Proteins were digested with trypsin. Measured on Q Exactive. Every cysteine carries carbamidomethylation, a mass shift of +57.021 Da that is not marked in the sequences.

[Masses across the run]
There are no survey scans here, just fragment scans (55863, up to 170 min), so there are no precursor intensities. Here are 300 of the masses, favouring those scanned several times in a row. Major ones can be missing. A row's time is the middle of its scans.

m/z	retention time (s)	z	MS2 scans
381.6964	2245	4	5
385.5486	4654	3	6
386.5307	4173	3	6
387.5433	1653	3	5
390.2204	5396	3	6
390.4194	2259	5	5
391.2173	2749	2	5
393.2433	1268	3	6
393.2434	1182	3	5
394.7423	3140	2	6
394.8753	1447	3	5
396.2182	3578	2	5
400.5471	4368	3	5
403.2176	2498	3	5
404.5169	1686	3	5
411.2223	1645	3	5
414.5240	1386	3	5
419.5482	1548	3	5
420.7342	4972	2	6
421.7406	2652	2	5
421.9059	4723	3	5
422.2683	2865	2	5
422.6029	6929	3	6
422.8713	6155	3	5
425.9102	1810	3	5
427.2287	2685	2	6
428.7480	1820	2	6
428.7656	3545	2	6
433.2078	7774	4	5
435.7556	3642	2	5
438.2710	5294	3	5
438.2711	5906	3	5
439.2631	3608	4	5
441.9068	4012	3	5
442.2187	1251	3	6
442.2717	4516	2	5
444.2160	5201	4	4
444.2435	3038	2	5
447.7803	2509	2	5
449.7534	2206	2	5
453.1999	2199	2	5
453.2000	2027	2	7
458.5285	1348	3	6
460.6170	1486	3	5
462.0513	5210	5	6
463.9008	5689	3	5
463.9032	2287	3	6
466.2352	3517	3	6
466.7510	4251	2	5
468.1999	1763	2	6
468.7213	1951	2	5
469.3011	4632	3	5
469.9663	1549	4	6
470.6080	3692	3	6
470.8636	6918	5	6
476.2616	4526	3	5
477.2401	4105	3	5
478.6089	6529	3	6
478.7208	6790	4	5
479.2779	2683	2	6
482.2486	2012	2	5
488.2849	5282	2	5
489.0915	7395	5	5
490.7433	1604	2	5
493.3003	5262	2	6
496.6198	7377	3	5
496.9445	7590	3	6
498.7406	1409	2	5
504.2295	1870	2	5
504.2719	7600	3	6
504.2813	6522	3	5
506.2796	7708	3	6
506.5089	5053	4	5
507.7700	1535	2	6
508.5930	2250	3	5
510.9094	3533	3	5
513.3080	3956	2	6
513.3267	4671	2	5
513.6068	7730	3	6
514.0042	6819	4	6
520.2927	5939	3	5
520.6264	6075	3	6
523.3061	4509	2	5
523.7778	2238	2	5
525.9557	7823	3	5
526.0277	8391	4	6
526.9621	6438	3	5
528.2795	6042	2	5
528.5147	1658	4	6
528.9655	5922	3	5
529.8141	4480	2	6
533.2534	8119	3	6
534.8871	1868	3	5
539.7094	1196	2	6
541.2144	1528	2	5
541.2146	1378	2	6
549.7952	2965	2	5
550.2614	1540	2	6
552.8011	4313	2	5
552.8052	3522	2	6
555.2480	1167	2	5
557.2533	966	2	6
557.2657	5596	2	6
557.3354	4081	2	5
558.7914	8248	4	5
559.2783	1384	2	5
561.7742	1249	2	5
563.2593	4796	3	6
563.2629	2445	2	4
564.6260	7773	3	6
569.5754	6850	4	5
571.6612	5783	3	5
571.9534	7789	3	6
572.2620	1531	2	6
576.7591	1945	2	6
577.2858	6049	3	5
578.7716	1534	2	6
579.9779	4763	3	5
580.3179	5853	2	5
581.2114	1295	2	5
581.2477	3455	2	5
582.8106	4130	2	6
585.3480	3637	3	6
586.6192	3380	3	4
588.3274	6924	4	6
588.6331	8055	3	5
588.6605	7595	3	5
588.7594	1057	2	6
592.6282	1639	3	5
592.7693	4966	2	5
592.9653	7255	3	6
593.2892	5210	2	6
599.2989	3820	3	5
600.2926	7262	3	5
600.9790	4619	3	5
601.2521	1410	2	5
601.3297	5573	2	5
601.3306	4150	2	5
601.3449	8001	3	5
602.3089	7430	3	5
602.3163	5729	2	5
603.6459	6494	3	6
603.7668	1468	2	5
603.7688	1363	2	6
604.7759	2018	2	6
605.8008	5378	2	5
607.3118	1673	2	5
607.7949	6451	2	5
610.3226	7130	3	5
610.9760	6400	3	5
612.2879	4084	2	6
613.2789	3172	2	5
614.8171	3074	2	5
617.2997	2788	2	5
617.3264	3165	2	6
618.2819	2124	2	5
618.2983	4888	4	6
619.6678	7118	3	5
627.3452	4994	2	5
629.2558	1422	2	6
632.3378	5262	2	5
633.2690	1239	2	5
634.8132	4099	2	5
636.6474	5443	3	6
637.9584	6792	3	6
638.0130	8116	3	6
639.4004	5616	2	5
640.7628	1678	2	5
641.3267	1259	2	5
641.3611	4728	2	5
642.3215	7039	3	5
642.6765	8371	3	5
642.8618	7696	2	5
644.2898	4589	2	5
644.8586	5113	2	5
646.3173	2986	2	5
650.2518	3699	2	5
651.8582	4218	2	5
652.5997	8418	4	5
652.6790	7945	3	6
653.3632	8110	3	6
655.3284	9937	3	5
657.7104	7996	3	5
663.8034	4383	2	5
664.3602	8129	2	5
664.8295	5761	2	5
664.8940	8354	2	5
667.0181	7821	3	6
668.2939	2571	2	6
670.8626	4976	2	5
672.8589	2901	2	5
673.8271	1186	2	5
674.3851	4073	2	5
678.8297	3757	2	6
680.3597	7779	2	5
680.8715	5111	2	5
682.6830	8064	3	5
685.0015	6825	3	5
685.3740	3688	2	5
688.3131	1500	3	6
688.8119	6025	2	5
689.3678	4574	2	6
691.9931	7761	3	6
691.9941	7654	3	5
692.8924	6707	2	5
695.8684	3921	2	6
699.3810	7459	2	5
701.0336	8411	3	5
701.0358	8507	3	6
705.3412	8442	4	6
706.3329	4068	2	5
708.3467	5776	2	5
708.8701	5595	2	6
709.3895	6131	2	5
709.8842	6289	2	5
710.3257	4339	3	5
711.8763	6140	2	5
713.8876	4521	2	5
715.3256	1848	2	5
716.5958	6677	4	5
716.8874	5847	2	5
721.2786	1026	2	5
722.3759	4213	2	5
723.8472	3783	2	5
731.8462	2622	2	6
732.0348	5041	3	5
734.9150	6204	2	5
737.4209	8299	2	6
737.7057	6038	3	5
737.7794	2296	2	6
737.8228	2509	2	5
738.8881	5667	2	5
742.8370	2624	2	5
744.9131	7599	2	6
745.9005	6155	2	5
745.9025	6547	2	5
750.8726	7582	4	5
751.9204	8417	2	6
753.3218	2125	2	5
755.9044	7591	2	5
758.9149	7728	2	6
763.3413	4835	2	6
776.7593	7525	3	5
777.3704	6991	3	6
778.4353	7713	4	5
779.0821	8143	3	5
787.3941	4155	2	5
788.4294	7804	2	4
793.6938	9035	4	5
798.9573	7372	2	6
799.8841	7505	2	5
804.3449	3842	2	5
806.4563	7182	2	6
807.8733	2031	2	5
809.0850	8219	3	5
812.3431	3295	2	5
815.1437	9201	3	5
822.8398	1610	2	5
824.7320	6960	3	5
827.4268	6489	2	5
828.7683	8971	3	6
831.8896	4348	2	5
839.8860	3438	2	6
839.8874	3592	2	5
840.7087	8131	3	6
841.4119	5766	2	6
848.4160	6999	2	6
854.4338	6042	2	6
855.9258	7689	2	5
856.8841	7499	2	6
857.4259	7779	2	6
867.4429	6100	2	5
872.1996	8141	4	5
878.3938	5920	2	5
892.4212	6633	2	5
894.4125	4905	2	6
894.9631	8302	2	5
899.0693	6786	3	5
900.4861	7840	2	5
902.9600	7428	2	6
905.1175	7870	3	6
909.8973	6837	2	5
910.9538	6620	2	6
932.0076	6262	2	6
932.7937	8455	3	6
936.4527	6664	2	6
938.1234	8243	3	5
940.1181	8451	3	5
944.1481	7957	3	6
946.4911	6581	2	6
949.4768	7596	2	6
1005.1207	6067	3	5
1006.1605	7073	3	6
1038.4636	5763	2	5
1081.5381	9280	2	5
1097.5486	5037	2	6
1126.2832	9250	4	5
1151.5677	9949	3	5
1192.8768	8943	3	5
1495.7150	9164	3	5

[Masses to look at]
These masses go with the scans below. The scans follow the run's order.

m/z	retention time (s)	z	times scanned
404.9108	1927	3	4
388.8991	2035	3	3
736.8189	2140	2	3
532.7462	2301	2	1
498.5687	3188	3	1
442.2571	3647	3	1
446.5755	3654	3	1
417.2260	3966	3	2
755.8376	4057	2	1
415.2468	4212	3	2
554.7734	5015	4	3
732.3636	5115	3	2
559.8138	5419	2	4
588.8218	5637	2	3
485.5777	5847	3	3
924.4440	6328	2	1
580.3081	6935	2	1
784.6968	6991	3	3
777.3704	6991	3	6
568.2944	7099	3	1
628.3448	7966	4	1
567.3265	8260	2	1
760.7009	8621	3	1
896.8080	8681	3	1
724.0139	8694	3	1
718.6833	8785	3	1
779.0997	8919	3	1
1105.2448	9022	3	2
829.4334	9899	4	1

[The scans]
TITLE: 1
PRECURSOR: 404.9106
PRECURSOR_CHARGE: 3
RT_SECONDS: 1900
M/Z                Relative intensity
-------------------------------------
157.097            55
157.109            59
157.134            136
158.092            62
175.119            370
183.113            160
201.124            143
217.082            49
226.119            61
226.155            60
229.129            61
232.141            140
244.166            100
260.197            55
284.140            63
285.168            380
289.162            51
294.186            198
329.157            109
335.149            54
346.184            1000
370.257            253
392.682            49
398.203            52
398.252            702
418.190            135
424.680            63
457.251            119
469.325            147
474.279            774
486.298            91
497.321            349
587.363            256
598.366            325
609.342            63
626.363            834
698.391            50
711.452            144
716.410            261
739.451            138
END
Ion assignments: 175.12 y1 +R; 232.14 y2 +G; 346.18 y3 +N; 474.28 y4 +K; 587.36 y5 +L; 294.19 y5 2+; 716.41 y6 +E; 285.17 b2 +RQ; 398.25 b3 +L; 497.32 b4 +V; 626.36 b5 +E; 739.45 b6 +L; 157.11 y1-H2O; 158.09 y1-NH3; 329.16 y3-NH3; 457.25 y4-NH3; 229.13 y4-NH3 2+; 698.39 y6-H2O; 609.34 b5-NH3; 370.26 a3; 469.33 a4; 598.37 a5; 711.45 a6
Peptide: RQLVELKNGR
Match confidence: confident

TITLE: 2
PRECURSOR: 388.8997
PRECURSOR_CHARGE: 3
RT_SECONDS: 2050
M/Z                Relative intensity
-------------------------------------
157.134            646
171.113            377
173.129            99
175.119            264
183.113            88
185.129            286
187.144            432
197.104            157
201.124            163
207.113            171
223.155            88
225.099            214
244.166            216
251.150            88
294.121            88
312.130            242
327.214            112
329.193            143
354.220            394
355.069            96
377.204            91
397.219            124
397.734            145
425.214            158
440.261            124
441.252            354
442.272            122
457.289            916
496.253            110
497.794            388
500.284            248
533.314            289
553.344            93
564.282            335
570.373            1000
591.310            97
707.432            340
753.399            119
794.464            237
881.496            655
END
Ion assignments: 244.17 y2 +PK; 457.29 y4 +GR; 570.37 y5 +L; 707.43 y6 +H; 354.22 y6 2+; 794.46 y7 +S; 397.73 y7 2+; 881.50 y8 +S; 441.25 y8 2+; 497.79 y9 2+ +I; 533.31 y10 2+ +A; 171.11 b2 +VA; 440.26 y4-NH3; 553.34 y5-NH3; 157.13 int AI-CO; 173.13 int IS-CO; 183.11 int IS-H2O; 185.13 int AI; 197.10 int SH-CO; 201.12 int IS; 223.16 int HL-CO; 225.10 int SH; 251.15 int HL; 294.12 int SSH-H2O; 312.13 int SSH; 327.21 int LGR; 425.21 int ISSH
Peptide: VAISSHLGRPK
Match confidence: confident

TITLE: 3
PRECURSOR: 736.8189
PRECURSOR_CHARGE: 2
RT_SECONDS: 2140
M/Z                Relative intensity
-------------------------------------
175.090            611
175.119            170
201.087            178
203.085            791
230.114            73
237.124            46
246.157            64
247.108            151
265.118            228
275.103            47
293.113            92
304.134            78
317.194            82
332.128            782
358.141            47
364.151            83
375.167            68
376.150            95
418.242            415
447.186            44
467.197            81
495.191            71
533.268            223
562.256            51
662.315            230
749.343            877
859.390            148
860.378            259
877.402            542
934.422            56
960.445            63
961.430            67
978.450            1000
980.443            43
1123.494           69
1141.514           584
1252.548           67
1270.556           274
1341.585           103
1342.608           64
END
Ion assignments: 175.12 y1 +R; 246.16 y2 +A; 317.19 y3 +A; 418.24 y4 +T; 533.27 y5 +D; 662.32 y6 +E; 749.34 y7 +S; 877.40 y8 +Q; 978.45 y9 +T; 1141.51 y10 +Y; 1270.56 y11 +E; 1341.59 y12 +A; 203.09 b2 +MA; 332.13 b3 +E; 495.19 b4 +Y; 859.39 y8-H2O; 860.38 y8-NH3; 960.45 y9-H2O; 961.43 y9-NH3; 1123.49 y10-H2O; 562.26 y10-H2O 2+; 1252.55 y11-H2O; 175.09 a2; 304.13 a3; 467.20 a4; 201.09 int AE; 230.11 int TQ; 237.12 int YT-CO; 247.11 int YT-H2O; 265.12 int YT; 275.10 int EY-H2O; 293.11 int EY; 364.15 int AEY
Peptide: MAEYTQSEDTAAR
Match confidence: confident

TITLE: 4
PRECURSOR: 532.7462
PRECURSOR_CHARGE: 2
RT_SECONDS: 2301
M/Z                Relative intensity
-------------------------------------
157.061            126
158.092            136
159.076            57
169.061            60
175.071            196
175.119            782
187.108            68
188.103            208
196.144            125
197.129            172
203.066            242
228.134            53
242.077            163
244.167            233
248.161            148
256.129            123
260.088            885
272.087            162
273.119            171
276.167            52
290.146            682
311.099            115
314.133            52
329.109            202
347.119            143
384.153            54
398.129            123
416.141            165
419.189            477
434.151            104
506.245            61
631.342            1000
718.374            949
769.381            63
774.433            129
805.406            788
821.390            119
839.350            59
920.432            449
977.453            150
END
Ion assignments: 175.12 y1 +R; 290.15 y2 +D; 419.19 y3 +E; 631.34 y5 +VL; 718.37 y6 +S; 805.41 y7 +S; 920.43 y8 +D; 977.45 y9 +G; 260.09 b3 +SGD; 347.12 b4 +S; 434.15 b5 +S; 158.09 y1-NH3; 273.12 y2-NH3; 242.08 b3-H2O; 329.11 b4-H2O; 416.14 b5-H2O; 157.06 int SS-H2O; 175.07 int SS; 187.11 int SV; 203.07 int DS
Peptide: SGDSSVLEDR
Match confidence: confident

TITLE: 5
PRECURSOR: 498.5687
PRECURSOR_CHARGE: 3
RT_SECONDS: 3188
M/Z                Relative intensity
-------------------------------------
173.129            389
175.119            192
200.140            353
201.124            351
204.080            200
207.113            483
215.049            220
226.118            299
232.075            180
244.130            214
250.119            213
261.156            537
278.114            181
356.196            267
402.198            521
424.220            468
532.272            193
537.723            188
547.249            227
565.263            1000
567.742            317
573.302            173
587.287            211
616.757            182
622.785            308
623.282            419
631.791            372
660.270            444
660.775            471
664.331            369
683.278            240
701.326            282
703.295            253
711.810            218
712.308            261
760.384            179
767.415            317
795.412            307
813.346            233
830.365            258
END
Ion assignments: none made
Peptide: unknown

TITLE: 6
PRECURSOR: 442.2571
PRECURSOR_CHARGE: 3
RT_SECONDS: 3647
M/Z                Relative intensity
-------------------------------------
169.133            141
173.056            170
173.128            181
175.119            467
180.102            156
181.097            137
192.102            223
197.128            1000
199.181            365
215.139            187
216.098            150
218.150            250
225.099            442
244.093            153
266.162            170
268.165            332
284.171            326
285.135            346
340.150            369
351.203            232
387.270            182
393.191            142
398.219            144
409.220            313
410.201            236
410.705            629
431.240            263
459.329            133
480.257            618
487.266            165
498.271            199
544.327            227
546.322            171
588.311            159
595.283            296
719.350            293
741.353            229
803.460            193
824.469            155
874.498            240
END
Ion assignments: 218.15 y2 +AK; 546.32 y5 +TNL; 803.46 y8 +GSL; 874.50 y9 +A; 199.18 a2
Peptide: LISHAGSLTNLAK
Match confidence: likely

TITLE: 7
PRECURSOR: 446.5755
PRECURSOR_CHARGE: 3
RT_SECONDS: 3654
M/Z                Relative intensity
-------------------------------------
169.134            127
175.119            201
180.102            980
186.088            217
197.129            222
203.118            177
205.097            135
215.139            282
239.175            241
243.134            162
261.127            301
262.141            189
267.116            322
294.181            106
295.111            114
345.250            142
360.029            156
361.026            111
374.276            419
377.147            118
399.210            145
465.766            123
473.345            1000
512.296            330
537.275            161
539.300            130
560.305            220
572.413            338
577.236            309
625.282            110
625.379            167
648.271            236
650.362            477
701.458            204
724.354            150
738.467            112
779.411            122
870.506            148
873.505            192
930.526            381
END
Ion assignments: 473.35 y4; 572.41 y5 +V; 701.46 y6 +E; 873.51 y8 +GD; 930.53 y9 +G; 465.77 y9 2+; 539.30 y10 2+ +F; 261.13 b2 +IM(+15.99); 197.13 b2-CH4SO; 377.15 int FGGD
Peptide: IM(+15.99)FGGDEVLK(+14.02)AK
Match confidence: likely
Other contenders: IM(+15.99)FGGDEVLKAK(+14.02) - unlikely
The site of the modification is ambiguous.

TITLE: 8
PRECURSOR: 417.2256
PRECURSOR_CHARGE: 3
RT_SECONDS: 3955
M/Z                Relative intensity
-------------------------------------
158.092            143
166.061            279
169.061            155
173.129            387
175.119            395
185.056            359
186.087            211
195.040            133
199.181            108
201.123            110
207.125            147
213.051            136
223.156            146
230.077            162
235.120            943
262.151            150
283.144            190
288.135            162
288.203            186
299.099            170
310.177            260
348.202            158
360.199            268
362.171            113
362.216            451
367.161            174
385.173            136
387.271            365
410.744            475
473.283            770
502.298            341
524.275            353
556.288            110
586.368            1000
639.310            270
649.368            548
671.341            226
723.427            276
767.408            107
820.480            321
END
Ion assignments: 175.12 y1 +R; 360.20 y3 +QG; 473.28 y4 +I; 586.37 y5 +I; 723.43 y6 +H; 362.22 y6 2+; 820.48 y7 +P; 410.74 y7 2+; 230.08 b2 +DN; 158.09 y1-NH3; 213.05 b2-NH3; 299.10 b3-H2O; 173.13 int SI-CO; 186.09 int QG; 201.12 int SI; 207.13 int PH-CO; 235.12 int PH; 348.20 int IPH
Peptide: DNSIPHIIQGR
Match confidence: confident

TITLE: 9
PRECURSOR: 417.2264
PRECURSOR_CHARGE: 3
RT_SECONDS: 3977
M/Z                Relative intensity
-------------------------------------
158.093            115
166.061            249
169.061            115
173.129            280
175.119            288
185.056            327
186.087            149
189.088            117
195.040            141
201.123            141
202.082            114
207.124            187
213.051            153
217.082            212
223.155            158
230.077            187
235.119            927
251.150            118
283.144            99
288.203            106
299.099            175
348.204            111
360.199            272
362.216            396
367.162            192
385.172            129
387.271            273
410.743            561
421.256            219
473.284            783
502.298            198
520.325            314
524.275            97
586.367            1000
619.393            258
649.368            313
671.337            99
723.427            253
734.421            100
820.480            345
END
Same precursor as scan 8 and at about the same time. Shared peaks include scan 8's y1, y3, y4, y5, y6, y6 2+, y7 and y7 2+.
Ion assignments: 175.12 y1 +R; 360.20 y3 +QG; 473.28 y4 +I; 586.37 y5 +I; 723.43 y6 +H; 362.22 y6 2+; 820.48 y7 +P; 410.74 y7 2+; 230.08 b2 +DN; 158.09 y1-NH3; 213.05 b2-NH3; 299.10 b3-H2O; 202.08 a2; 173.13 int SI-CO; 186.09 int QG; 201.12 int SI; 207.12 int PH-CO; 223.16 int HI-CO; 235.12 int PH; 251.15 int HI; 348.20 int IPH
Peptide: DNSIPHIIQGR
Match confidence: confident

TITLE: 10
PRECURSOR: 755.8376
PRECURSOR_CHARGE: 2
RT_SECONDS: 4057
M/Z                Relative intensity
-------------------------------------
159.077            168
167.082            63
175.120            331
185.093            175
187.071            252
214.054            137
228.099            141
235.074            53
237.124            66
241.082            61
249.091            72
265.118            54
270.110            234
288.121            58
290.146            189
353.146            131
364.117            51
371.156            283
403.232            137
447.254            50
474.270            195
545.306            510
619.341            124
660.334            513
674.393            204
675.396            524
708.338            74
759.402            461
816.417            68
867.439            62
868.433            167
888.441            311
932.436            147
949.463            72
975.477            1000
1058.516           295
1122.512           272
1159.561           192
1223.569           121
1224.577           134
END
Ion assignments: 175.12 y1 +R; 290.15 y2 +D; 403.23 y3 +I; 474.27 y4 +A; 1122.51 y10; 1223.57 y11 +T; 187.07 b2 +DA; 288.12 b3 +T; 270.11 b3-H2O; 371.16 b4-H2O; 159.08 a2; 1224.58 y11 M+1
Peptide: DATTMSEVDSAIDR
Match confidence: confident

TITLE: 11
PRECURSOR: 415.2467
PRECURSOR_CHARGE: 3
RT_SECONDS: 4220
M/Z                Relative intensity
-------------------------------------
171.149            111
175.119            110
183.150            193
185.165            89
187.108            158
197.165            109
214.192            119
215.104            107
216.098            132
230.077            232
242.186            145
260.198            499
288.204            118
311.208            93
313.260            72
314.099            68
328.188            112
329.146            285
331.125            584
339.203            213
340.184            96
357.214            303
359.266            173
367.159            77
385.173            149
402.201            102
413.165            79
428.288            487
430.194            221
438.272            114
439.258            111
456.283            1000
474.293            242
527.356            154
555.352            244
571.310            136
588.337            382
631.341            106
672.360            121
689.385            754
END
Ion assignments: 260.20 y2 +LK; 359.27 y3 +V; 474.29 y4 +D; 588.34 y5 +N; 689.39 y6 +T; 242.19 b2 +KL; 357.21 b3 +D; 456.28 b4 +V; 555.35 b5 +V; 571.31 y5-NH3; 672.36 y6-NH3; 339.20 b3-H2O; 340.18 b3-NH3; 438.27 b4-H2O; 439.26 b4-NH3; 214.19 a2; 428.29 a4; 527.36 a5; 187.11 int DV-CO; 215.10 int DV; 216.10 int TN; 230.08 int ND; 328.19 int LDV; 329.15 int NDV; 331.13 int TND; 430.19 int VTND
Peptide: KLDVVTNDVLK
Match confidence: confident

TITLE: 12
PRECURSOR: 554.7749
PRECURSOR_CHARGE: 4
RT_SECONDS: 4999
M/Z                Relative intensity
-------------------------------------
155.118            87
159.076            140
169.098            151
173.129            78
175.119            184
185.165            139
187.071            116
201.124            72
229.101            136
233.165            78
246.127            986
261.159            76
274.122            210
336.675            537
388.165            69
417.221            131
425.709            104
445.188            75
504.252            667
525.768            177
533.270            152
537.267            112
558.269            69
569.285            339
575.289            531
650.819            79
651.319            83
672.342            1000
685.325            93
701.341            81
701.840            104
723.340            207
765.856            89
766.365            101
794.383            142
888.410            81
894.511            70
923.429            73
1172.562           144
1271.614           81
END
Ion assignments: none made
Peptide: no confident match

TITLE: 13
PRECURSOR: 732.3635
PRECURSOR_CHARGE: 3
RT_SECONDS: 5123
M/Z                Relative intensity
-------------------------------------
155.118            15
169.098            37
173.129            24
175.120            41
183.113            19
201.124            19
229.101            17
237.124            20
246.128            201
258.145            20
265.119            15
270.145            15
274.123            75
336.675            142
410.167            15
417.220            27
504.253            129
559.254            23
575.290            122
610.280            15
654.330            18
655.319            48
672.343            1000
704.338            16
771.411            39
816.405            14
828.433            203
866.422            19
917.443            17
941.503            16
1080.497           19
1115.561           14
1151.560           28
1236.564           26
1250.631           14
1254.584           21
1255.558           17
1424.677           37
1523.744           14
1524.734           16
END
Ion assignments: 175.12 y1 +R; 417.22 y4 +GNA; 504.25 y5 +S; 575.29 y6 +A; 672.34 y7 +P; 336.68 y7 2+; 771.41 y8 +V; 828.43 y9 +G; 274.12 b2 +CL; 559.25 b5 +N(+0.98)GL; 917.44 b8 +KET; 1080.50 b9 +Y; 1424.68 b13; 1523.74 b14 +V; 654.33 y7-H2O; 655.32 y7-NH3; 1236.56 b11-H2O; 246.13 a2; 169.10 int PA; 173.13 int SL-CO; 183.11 int SL-H2O; 201.12 int SL; 237.12 int TY-CO; 258.15 int KE; 265.12 int TY
Peptide: CLN(+0.98)GLKETYSSLGVPASGNAR
Match confidence: probable

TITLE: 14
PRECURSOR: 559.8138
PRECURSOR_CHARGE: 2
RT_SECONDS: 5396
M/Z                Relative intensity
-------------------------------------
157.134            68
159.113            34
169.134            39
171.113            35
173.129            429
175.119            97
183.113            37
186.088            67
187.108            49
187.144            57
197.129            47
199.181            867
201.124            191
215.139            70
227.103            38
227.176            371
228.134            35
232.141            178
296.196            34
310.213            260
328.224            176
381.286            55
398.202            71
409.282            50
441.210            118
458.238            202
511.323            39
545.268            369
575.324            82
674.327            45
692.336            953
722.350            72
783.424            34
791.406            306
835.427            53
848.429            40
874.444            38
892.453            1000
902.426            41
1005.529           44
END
Ion assignments: 175.12 y1 +R; 232.14 y2 +G; 458.24 y4 +PE; 545.27 y5 +S; 692.34 y6 +F; 791.41 y7 +V; 892.45 y8 +T; 1005.53 y9 +I; 227.18 b2 +LI; 328.22 b3 +T; 441.21 y4-NH3; 674.33 y6-H2O; 874.44 y8-H2O; 310.21 b3-H2O; 409.28 b4-H2O; 199.18 a2; 173.13 int TV-CO; 183.11 int TV-H2O; 187.14 int IT-CO; 197.13 int IT-H2O; 201.12 int TV; 215.14 int IT; 227.10 int PE
Peptide: LITVFSPEGR
Match confidence: confident

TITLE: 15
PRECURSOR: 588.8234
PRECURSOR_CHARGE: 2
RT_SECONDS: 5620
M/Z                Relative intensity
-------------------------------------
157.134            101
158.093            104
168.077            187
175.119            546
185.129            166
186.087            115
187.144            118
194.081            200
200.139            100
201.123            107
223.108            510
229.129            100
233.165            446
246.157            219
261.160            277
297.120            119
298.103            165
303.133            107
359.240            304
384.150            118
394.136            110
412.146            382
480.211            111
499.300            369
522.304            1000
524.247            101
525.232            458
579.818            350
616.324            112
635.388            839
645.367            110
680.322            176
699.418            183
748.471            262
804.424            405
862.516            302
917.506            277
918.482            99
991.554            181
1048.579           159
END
Ion assignments: 175.12 y1 +R; 246.16 y2 +A; 359.24 y3 +L; 522.30 y4 +Y; 635.39 y5 +L; 748.47 y6 +L; 862.52 y7 +N; 991.55 y8 +E; 1048.58 y9 +G; 186.09 b2 +QG; 229.13 y2-NH3; 168.08 b2-H2O; 297.12 b3-H2O; 298.10 b3-NH3; 412.15 b4-NH3; 524.25 b5-H2O; 525.23 b5-NH3; 158.09 a2; 579.82 parent-H2O 2+; 157.13 int LA-CO; 185.13 int LA
Peptide: QGENLLYLAR
Match confidence: confident

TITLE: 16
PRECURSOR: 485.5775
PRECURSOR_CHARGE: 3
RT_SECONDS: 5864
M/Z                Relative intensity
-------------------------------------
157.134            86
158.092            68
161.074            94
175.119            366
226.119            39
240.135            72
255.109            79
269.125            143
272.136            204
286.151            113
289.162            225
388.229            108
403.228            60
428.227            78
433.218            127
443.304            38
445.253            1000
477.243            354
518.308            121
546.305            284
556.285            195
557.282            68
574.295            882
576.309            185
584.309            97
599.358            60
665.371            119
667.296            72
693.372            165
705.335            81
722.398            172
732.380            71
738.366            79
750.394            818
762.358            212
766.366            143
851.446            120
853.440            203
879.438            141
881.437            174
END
Ion assignments: 175.12 y1 +R; 289.16 y2 +N; 388.23 y3 +V; 445.25 y4 +G; 574.30 y5 +E; 705.34 y6 +M; 762.36 y7 +G; 286.15 b2 +ER; 433.22 b3 +F; 546.31 b4 +L; 693.37 b5 +F; 750.39 b6 +G; 881.44 b7 +M; 158.09 y1-NH3; 272.14 y2-NH3; 428.23 y4-NH3; 556.29 y5-H2O; 269.13 b2-NH3; 732.38 b6-H2O; 518.31 a4; 722.40 a6; 853.44 a7
Peptide: ERFLFGMEGVNR
Match confidence: confident

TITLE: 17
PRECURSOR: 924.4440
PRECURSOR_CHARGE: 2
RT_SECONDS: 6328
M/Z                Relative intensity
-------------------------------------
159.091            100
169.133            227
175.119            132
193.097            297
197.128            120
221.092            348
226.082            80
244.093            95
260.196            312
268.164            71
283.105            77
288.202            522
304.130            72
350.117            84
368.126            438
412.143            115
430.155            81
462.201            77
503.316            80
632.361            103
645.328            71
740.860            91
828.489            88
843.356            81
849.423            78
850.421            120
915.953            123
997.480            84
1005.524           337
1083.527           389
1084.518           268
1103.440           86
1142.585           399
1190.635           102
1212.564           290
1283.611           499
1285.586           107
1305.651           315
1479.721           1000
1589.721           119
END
Ion assignments: none made
Peptide: no reliable match

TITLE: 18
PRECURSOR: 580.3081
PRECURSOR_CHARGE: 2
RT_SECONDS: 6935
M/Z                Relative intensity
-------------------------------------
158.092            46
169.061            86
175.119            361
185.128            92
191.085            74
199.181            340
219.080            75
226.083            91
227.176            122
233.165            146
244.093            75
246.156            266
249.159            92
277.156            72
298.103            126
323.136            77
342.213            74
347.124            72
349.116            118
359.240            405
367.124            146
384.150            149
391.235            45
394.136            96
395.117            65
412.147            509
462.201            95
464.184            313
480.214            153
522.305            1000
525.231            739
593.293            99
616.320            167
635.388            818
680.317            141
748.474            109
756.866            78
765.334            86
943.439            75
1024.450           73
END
Against scan 15, the neutral mass is about 17.03 Da lighter. The peaks in common include scan 15's y1, y2, y3, y4, y5 and y6. Moved by the same mass: scan 15's b2 to 169.06.
Ion assignments: 175.12 y1 +R; 246.16 y2 +A; 359.24 y3 +L; 522.31 y4 +Y; 635.39 y5 +L; 748.47 y6 +L; 169.06 b2 +(-17.03)-QG; 298.10 b3 +E; 412.15 b4 +N; 525.23 b5 +L; 158.09 y1-NH3; 342.21 y3-NH3; 394.14 b4-H2O; 395.12 b4-NH3; 384.15 a4; 185.13 int LA; 199.18 int LL-CO; 226.08 int EN-H2O; 227.18 int LL; 244.09 int EN; 249.16 int LY-CO; 277.16 int LY
Peptide: (-17.03)-QGENLLYLAR
Match confidence: confident

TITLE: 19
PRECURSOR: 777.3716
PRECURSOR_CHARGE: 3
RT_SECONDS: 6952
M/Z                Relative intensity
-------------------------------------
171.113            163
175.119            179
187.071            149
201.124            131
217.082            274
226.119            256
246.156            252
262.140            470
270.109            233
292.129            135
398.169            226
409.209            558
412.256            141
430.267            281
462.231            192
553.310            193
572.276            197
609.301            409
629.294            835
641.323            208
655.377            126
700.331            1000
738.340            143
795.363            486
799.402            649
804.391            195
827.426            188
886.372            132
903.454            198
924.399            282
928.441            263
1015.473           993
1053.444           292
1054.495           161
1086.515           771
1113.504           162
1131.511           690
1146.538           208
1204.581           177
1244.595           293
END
Ion assignments: 262.14 y2 +DK; 409.21 y3 +F; 572.28 y4 +Y; 629.29 y5 +G; 700.33 y6 +A; 799.40 y7 +V; 928.44 y8 +E; 1015.47 y9 +S; 1086.52 y10 +A; 430.27 b4; 655.38 b6 +PQ; 827.43 b8 +GD; 1131.51 b11 +CSG; 1244.60 b12 +L; 412.26 b4-H2O; 1113.50 b11-H2O; 171.11 int GL; 201.12 int LS; 217.08 int SE; 226.12 int PQ; 292.13 int AGY; 398.17 int PQGD
Peptide: KLSTPQGDCSGLASEVAGYFDK
Match confidence: confident

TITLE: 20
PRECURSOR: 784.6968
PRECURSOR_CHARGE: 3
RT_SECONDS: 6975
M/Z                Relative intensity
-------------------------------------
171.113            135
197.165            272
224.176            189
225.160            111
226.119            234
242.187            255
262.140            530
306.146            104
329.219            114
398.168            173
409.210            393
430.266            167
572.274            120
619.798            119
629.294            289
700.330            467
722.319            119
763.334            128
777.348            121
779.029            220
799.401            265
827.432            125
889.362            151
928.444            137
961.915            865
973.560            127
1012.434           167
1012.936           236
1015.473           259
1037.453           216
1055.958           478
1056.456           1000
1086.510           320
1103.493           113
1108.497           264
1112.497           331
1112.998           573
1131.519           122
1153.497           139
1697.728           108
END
Ion assignments: none made
Peptide: no peptide assigned

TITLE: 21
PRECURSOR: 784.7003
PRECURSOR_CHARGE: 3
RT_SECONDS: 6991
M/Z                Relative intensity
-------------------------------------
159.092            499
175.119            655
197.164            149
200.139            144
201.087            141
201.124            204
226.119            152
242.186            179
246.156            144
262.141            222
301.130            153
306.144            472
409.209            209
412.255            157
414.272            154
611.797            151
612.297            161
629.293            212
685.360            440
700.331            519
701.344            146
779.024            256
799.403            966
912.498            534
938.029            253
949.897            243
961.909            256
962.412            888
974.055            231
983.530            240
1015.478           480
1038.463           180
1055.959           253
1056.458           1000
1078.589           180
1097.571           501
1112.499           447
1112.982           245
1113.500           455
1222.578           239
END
Ion assignments: 262.14 y2 +DK; 409.21 y3 +F; 629.29 y5 +GY; 700.33 y6 +A; 799.40 y7 +V; 1015.48 y9 +SE; 961.91 y18 2+; 1055.96 y20 2+ +ST; 1112.50 y21 2+ +L; 242.19 b2 +KL; 306.14 y5-H2O 2+; 412.26 b4-H2O; 779.02 parent-NH3 3+
Peptide: KLSTPQGDCSGLASEVAGYFDK and a sodium ion in place of a proton (+21.982 Da), position not fixed by the fragments
Match confidence: possible

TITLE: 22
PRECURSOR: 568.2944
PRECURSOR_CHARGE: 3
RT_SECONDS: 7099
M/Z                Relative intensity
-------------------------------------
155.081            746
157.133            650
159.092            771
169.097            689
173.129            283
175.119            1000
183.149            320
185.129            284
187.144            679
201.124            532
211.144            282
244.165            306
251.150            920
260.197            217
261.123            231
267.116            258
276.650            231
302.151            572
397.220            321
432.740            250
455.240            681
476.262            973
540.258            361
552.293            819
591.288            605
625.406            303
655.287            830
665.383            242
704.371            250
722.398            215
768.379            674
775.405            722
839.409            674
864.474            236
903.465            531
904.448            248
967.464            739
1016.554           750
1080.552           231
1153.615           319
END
Ion assignments: 175.12 y1 +R; 540.26 y4 +FM(+15.99)A; 655.29 y5 +D; 768.38 y6 +L; 839.41 y7 +A; 967.46 y8 +Q; 1080.55 y9 +L; 169.10 b2 +AP; 864.47 b8; 432.74 b8 2+; 476.26 y4-CH4SO; 591.29 y5-CH4SO; 704.37 y6-CH4SO; 775.41 y7-CH4SO; 903.47 y8-CH4SO; 1016.55 y9-CH4SO; 1153.62 y10-CH4SO; 302.15 int PGF; 455.24 int GFIH; 552.29 int PGFIH
Peptide: APGFIHLQALDFM(+15.99)AR
Match confidence: confident

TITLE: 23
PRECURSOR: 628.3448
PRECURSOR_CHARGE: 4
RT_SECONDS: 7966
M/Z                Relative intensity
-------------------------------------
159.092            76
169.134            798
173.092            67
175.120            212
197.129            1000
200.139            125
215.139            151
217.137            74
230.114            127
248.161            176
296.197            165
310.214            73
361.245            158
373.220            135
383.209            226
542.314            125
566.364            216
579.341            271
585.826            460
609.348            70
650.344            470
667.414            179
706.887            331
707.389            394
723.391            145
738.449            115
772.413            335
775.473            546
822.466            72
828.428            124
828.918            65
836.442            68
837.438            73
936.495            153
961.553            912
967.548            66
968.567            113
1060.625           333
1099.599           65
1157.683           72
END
Ion assignments: 175.12 y1 +R; 373.22 y3 +PT; 542.31 y9 2+; 585.83 y10 2+ +S; 650.34 y11 2+ +E; 706.89 y12 2+ +L; 772.41 y13 2+ +M; 566.36 b6; 667.41 b7 +T; 738.45 b8 +A; 967.55 b10 +TQ; 836.44 b16 2+; 609.35 y5-NH3; 723.39 y6-NH3; 822.47 b9-NH3; 310.21 int PVI; 707.39 y12 2+ M+1
Peptide: AGKPVITATQMLESMIVNPRPTR
Match confidence: confident

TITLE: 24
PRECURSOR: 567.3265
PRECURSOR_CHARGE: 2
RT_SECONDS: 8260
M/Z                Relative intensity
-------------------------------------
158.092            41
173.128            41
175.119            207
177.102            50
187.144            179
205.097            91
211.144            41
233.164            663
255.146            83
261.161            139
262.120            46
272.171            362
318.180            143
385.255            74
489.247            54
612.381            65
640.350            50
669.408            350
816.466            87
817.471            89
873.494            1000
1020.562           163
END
Ion assignments: 175.12 y1 +R; 272.17 y2 +P; 385.26 y3 +I; 612.38 y5 +NL; 669.41 y6 +G; 816.47 y7 +F; 873.49 y8 +G; 1020.56 y9 +F; 261.16 b2 +LF; 318.18 b3 +G; 158.09 y1-NH3; 255.15 y2-NH3; 233.16 a2; 177.10 int FG-CO; 205.10 int FG; 211.14 int IP; 262.12 int GFG; 817.47 y7 M+1
Peptide: LFGFGNLIPR
Match confidence: confident

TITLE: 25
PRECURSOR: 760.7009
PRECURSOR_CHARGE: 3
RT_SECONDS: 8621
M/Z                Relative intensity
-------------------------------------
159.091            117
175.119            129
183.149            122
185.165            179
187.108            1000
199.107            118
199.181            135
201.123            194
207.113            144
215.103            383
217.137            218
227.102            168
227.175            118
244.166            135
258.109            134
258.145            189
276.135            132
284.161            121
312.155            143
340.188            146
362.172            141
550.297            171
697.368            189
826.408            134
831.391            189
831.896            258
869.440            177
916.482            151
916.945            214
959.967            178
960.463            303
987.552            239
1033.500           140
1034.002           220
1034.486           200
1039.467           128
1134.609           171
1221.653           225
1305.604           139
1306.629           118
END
Ion assignments: 550.30 y5; 697.37 y6 +F; 826.41 y7 +E; 1305.60 y11; 831.39 y15 2+; 959.97 y18 2+ +SGI; 1033.50 y19 2+ +F; 215.10 b2 +DV; 362.17 b3 +F; 258.15 y2-NH3; 187.11 a2; 258.11 int GAE; 276.14 int FGA; 831.90 y15 2+ M+1; 960.46 y18 2+ M+1; 1034.00 y19 2+ M+1
Peptide: DVFSGIGAEVTEQVEFGAFQK with a sodium ion in place of a proton (+21.982 Da) (unlocalised)
Match confidence: possible

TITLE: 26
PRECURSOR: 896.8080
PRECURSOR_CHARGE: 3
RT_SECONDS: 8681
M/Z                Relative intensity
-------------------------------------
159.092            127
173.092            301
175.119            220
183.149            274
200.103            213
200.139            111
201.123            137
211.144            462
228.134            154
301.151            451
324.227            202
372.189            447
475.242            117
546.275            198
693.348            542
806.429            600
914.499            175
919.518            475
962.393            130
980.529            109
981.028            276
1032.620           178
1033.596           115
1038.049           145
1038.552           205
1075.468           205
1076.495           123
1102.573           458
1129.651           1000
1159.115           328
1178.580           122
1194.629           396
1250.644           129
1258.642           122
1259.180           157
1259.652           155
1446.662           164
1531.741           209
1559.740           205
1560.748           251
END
Ion assignments: 175.12 y1 +R; 475.24 y3 +NW; 546.28 y4 +A; 693.35 y5 +F; 806.43 y6 +I; 919.52 y7 +I; 1129.65 y9 +PL; 980.53 y16 2+; 1038.05 y17 2+ +D; 1102.57 y18 2+ +E; 1159.12 y19 2+ +I; 1194.63 y20 2+ +A; 1258.64 y21 2+ +Q; 173.09 b2 +TA; 301.15 b3 +Q; 372.19 b4 +A; 1446.66 b13; 1559.74 b14 +L; 183.15 int LP-CO; 200.10 int AQ; 200.14 int NL-CO; 211.14 int LP; 228.13 int NL; 324.23 int LPL; 159.09 W immonium; 1038.55 y17 2+ M+1; 1560.75 b14 M+1
Peptide: TAQAIEDFNRGENLPLIIFANWR
Match confidence: probable

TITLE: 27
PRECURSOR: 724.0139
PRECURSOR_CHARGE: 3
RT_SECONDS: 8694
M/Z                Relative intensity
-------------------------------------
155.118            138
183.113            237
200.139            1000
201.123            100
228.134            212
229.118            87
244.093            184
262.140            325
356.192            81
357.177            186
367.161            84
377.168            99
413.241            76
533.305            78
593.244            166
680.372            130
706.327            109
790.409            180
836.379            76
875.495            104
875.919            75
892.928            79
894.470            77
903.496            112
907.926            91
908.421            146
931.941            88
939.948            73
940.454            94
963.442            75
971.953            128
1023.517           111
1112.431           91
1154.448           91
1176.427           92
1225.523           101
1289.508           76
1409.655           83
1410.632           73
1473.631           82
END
Ion assignments: 262.14 y2 +DK; 377.17 y3 +D; 593.24 y5 +SE; 706.33 y6 +L; 1176.43 y10; 1289.51 y11 +L; 1473.63 y13 +AI; 907.93 y16 2+ +DII; 971.95 y17 2+ +Q; 228.13 b2 +NL; 356.19 b3 +Q; 1112.43 y10-CH4SO; 1225.52 y11-CH4SO; 875.92 y16-CH4SO 2+; 939.95 y17-CH4SO 2+; 963.44 y17-NH3 2+; 680.37 b6-NH3; 200.14 a2; 183.11 int LS-H2O; 201.12 int LS; 229.12 int DI; 244.09 int QD; 357.18 int LQD; 413.24 int DIIA; 908.42 y16 2+ M+1; 940.45 y17-CH4SO 2+ M+1
Peptide: NLQDIIAILGM(+15.99)DELSEDDK with a sodium ion in place of a proton (+21.982 Da); the site is not settled
Match confidence: probable

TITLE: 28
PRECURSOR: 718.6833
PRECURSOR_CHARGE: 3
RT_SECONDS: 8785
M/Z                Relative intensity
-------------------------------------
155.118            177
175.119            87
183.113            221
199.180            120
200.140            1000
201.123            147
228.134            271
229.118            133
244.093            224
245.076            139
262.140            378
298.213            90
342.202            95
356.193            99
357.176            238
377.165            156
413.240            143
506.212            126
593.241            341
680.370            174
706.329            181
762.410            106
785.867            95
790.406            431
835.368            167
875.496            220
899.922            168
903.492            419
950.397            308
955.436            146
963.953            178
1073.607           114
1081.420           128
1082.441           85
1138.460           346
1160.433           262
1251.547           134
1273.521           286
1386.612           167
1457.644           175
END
Ion assignments: none made
Peptide: unassigned

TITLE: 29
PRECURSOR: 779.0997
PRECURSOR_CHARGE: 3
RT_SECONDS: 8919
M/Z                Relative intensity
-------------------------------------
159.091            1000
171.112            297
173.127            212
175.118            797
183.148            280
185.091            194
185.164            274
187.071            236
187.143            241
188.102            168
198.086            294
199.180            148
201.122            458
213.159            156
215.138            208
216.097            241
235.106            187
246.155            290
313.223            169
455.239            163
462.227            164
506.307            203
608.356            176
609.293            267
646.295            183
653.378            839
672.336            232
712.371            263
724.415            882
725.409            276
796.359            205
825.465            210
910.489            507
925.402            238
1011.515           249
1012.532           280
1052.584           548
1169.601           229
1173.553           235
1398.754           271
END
Ion assignments: 175.12 y1 +R; 246.16 y2 +A; 506.31 y4 +FL; 653.38 y5 +F; 724.42 y6 +A; 910.49 y7 +W; 1169.60 y10 +GTT; 171.11 b2 +AV; 712.37 b7; 825.47 b8 +L; 1052.58 b11 +IGG; 159.09 W immonium
Peptide: AVGLAHYLIGGIGTTWAFFLAR via the M+1 peak
Match confidence: likely
Other contenders: AVGLAHYLLGGIGTTWAFFLAR via the M+1 peak - unlikely
The sequence fits with Ile and with Leu.

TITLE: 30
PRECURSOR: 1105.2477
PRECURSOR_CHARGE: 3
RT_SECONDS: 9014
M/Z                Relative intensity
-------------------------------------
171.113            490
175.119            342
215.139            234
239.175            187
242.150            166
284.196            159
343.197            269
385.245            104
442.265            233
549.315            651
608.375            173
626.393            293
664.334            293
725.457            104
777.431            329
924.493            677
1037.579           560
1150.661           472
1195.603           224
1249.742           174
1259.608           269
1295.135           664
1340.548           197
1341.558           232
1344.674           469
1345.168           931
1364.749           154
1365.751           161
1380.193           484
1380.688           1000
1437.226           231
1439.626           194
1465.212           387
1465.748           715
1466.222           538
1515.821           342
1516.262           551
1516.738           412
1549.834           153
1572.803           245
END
Ion assignments: 175.12 y1 +R; 549.32 y4 +NIF; 664.33 y5 +D; 777.43 y6 +I; 924.49 y7 +F; 1037.58 y8 +L; 1150.66 y9 +L; 1249.74 y10 +V; 1364.75 y11 +D; 1549.83 y13 +GQ; 1259.61 y20 2+; 1295.14 y21 2+ +A; 1344.67 y22 2+ +V; 1380.19 y23 2+ +A; 171.11 b2 +VA; 284.20 b3 +L; 385.25 b4 +T; 442.27 b5 +G; 626.39 b7 +LA; 725.46 b8 +V; 1195.60 b22 2+; 608.38 b7-H2O; 215.14 int LT; 242.15 int GLA; 343.20 int ALTG; 1345.17 y22 2+ M+1; 1365.75 y11 M+1; 1380.69 y23 2+ M+1
Peptide: VALTGLAVAEYFRDEEGQDVLLFIDNIFR
Match confidence: probable

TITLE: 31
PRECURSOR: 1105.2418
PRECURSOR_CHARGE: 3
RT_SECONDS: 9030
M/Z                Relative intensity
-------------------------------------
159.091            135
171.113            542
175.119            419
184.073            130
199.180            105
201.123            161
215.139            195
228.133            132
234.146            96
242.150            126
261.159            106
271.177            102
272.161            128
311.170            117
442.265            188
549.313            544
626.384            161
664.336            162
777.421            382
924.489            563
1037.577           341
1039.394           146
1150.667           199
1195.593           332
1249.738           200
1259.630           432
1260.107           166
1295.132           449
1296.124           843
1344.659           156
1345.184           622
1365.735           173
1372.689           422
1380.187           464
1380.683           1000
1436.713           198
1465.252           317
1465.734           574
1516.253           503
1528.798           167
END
The same precursor as scan 30 and at about the same time. Shared peaks include scan 30's y7, y8, y9, y10, y20 2+, y21 2+, y22 2+ and y23 2+.
Ion assignments: 175.12 y1 +R; 549.31 y4 +NIF; 664.34 y5 +D; 777.42 y6 +I; 924.49 y7 +F; 1037.58 y8 +L; 1150.67 y9 +L; 1249.74 y10 +V; 1259.63 y20 2+; 1295.13 y21 2+ +A; 1344.66 y22 2+ +V; 1380.19 y23 2+ +A; 1436.71 y24 2+ +L; 1465.25 y25 2+ +G; 171.11 b2 +VA; 442.27 b5 +LTG; 626.38 b7 +LA; 1195.59 b22 2+; 215.14 int LT; 228.13 int NI; 242.15 int GLA; 261.16 int LF; 272.16 int LTG; 1380.68 y23 2+ M+1
Peptide: VALTGLAVAEYFRDEEGQDVLLFIDNIFR
Match confidence: confident

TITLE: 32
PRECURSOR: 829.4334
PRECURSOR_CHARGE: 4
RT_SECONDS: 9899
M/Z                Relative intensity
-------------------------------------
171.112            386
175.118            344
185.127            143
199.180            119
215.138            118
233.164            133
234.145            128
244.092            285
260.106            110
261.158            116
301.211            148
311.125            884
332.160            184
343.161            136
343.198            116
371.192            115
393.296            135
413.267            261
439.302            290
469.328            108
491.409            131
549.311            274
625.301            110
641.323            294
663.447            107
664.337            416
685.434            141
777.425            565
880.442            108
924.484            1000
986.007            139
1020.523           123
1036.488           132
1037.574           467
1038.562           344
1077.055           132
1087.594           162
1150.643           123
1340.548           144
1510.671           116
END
Ion assignments: 175.12 y1 +R; 549.31 y4 +NIF; 664.34 y5 +D; 777.43 y6 +I; 924.48 y7 +F; 1037.57 y8 +L; 1150.64 y9 +L; 171.11 b2 +VA; 343.16 int QDV; 343.20 int ALTG; 371.19 int AVAE
Peptide: VALTGLAVAEYFRDEEGQDVLLFIDNIFR via the M+1 peak
Match confidence: probable

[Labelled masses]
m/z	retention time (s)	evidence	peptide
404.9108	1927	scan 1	RQLVELKNGR
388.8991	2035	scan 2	VAISSHLGRPK
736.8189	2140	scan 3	MAEYTQSEDTAAR
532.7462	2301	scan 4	SGDSSVLEDR
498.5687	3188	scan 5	no label
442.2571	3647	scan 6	LISHAGSLTNLAK (uncertain)
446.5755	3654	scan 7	IM(+15.99)FGGDEVLK(+14.02)AK (site uncertain)
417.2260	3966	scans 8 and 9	DNSIPHIIQGR
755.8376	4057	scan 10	DATTMSEVDSAIDR
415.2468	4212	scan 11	KLDVVTNDVLK
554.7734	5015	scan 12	no label
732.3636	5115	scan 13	CLN(+0.98)GLKETYSSLGVPASGNAR
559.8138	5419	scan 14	LITVFSPEGR
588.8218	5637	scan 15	QGENLLYLAR
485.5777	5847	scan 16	ERFLFGMEGVNR
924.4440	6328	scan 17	no label
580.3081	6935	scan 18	(-17.03)-QGENLLYLAR
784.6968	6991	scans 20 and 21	KLSTPQGDCSGLASEVAGYFDK with a sodium ion in place of a proton (+21.982 Da) (unlocalised) (only a guess)
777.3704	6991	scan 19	KLSTPQGDCSGLASEVAGYFDK
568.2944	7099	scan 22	APGFIHLQALDFM(+15.99)AR
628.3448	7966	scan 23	AGKPVITATQMLESMIVNPRPTR
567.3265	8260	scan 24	LFGFGNLIPR
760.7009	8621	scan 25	DVFSGIGAEVTEQVEFGAFQK + a sodium ion in place of a proton (+21.982 Da) (site open) (only a guess)
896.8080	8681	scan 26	TAQAIEDFNRGENLPLIIFANWR
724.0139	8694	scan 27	NLQDIIAILGM(+15.99)DELSEDDK with a sodium ion in place of a proton (+21.982 Da); the site is not settled
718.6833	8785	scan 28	no label
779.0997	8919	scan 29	AVGLAHYLIGGIGTTWAFFLAR via the M+1 peak (I or L uncertain)
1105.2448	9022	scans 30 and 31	VALTGLAVAEYFRDEEGQDVLLFIDNIFR
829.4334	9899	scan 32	VALTGLAVAEYFRDEEGQDVLLFIDNIFR via the M+1 peak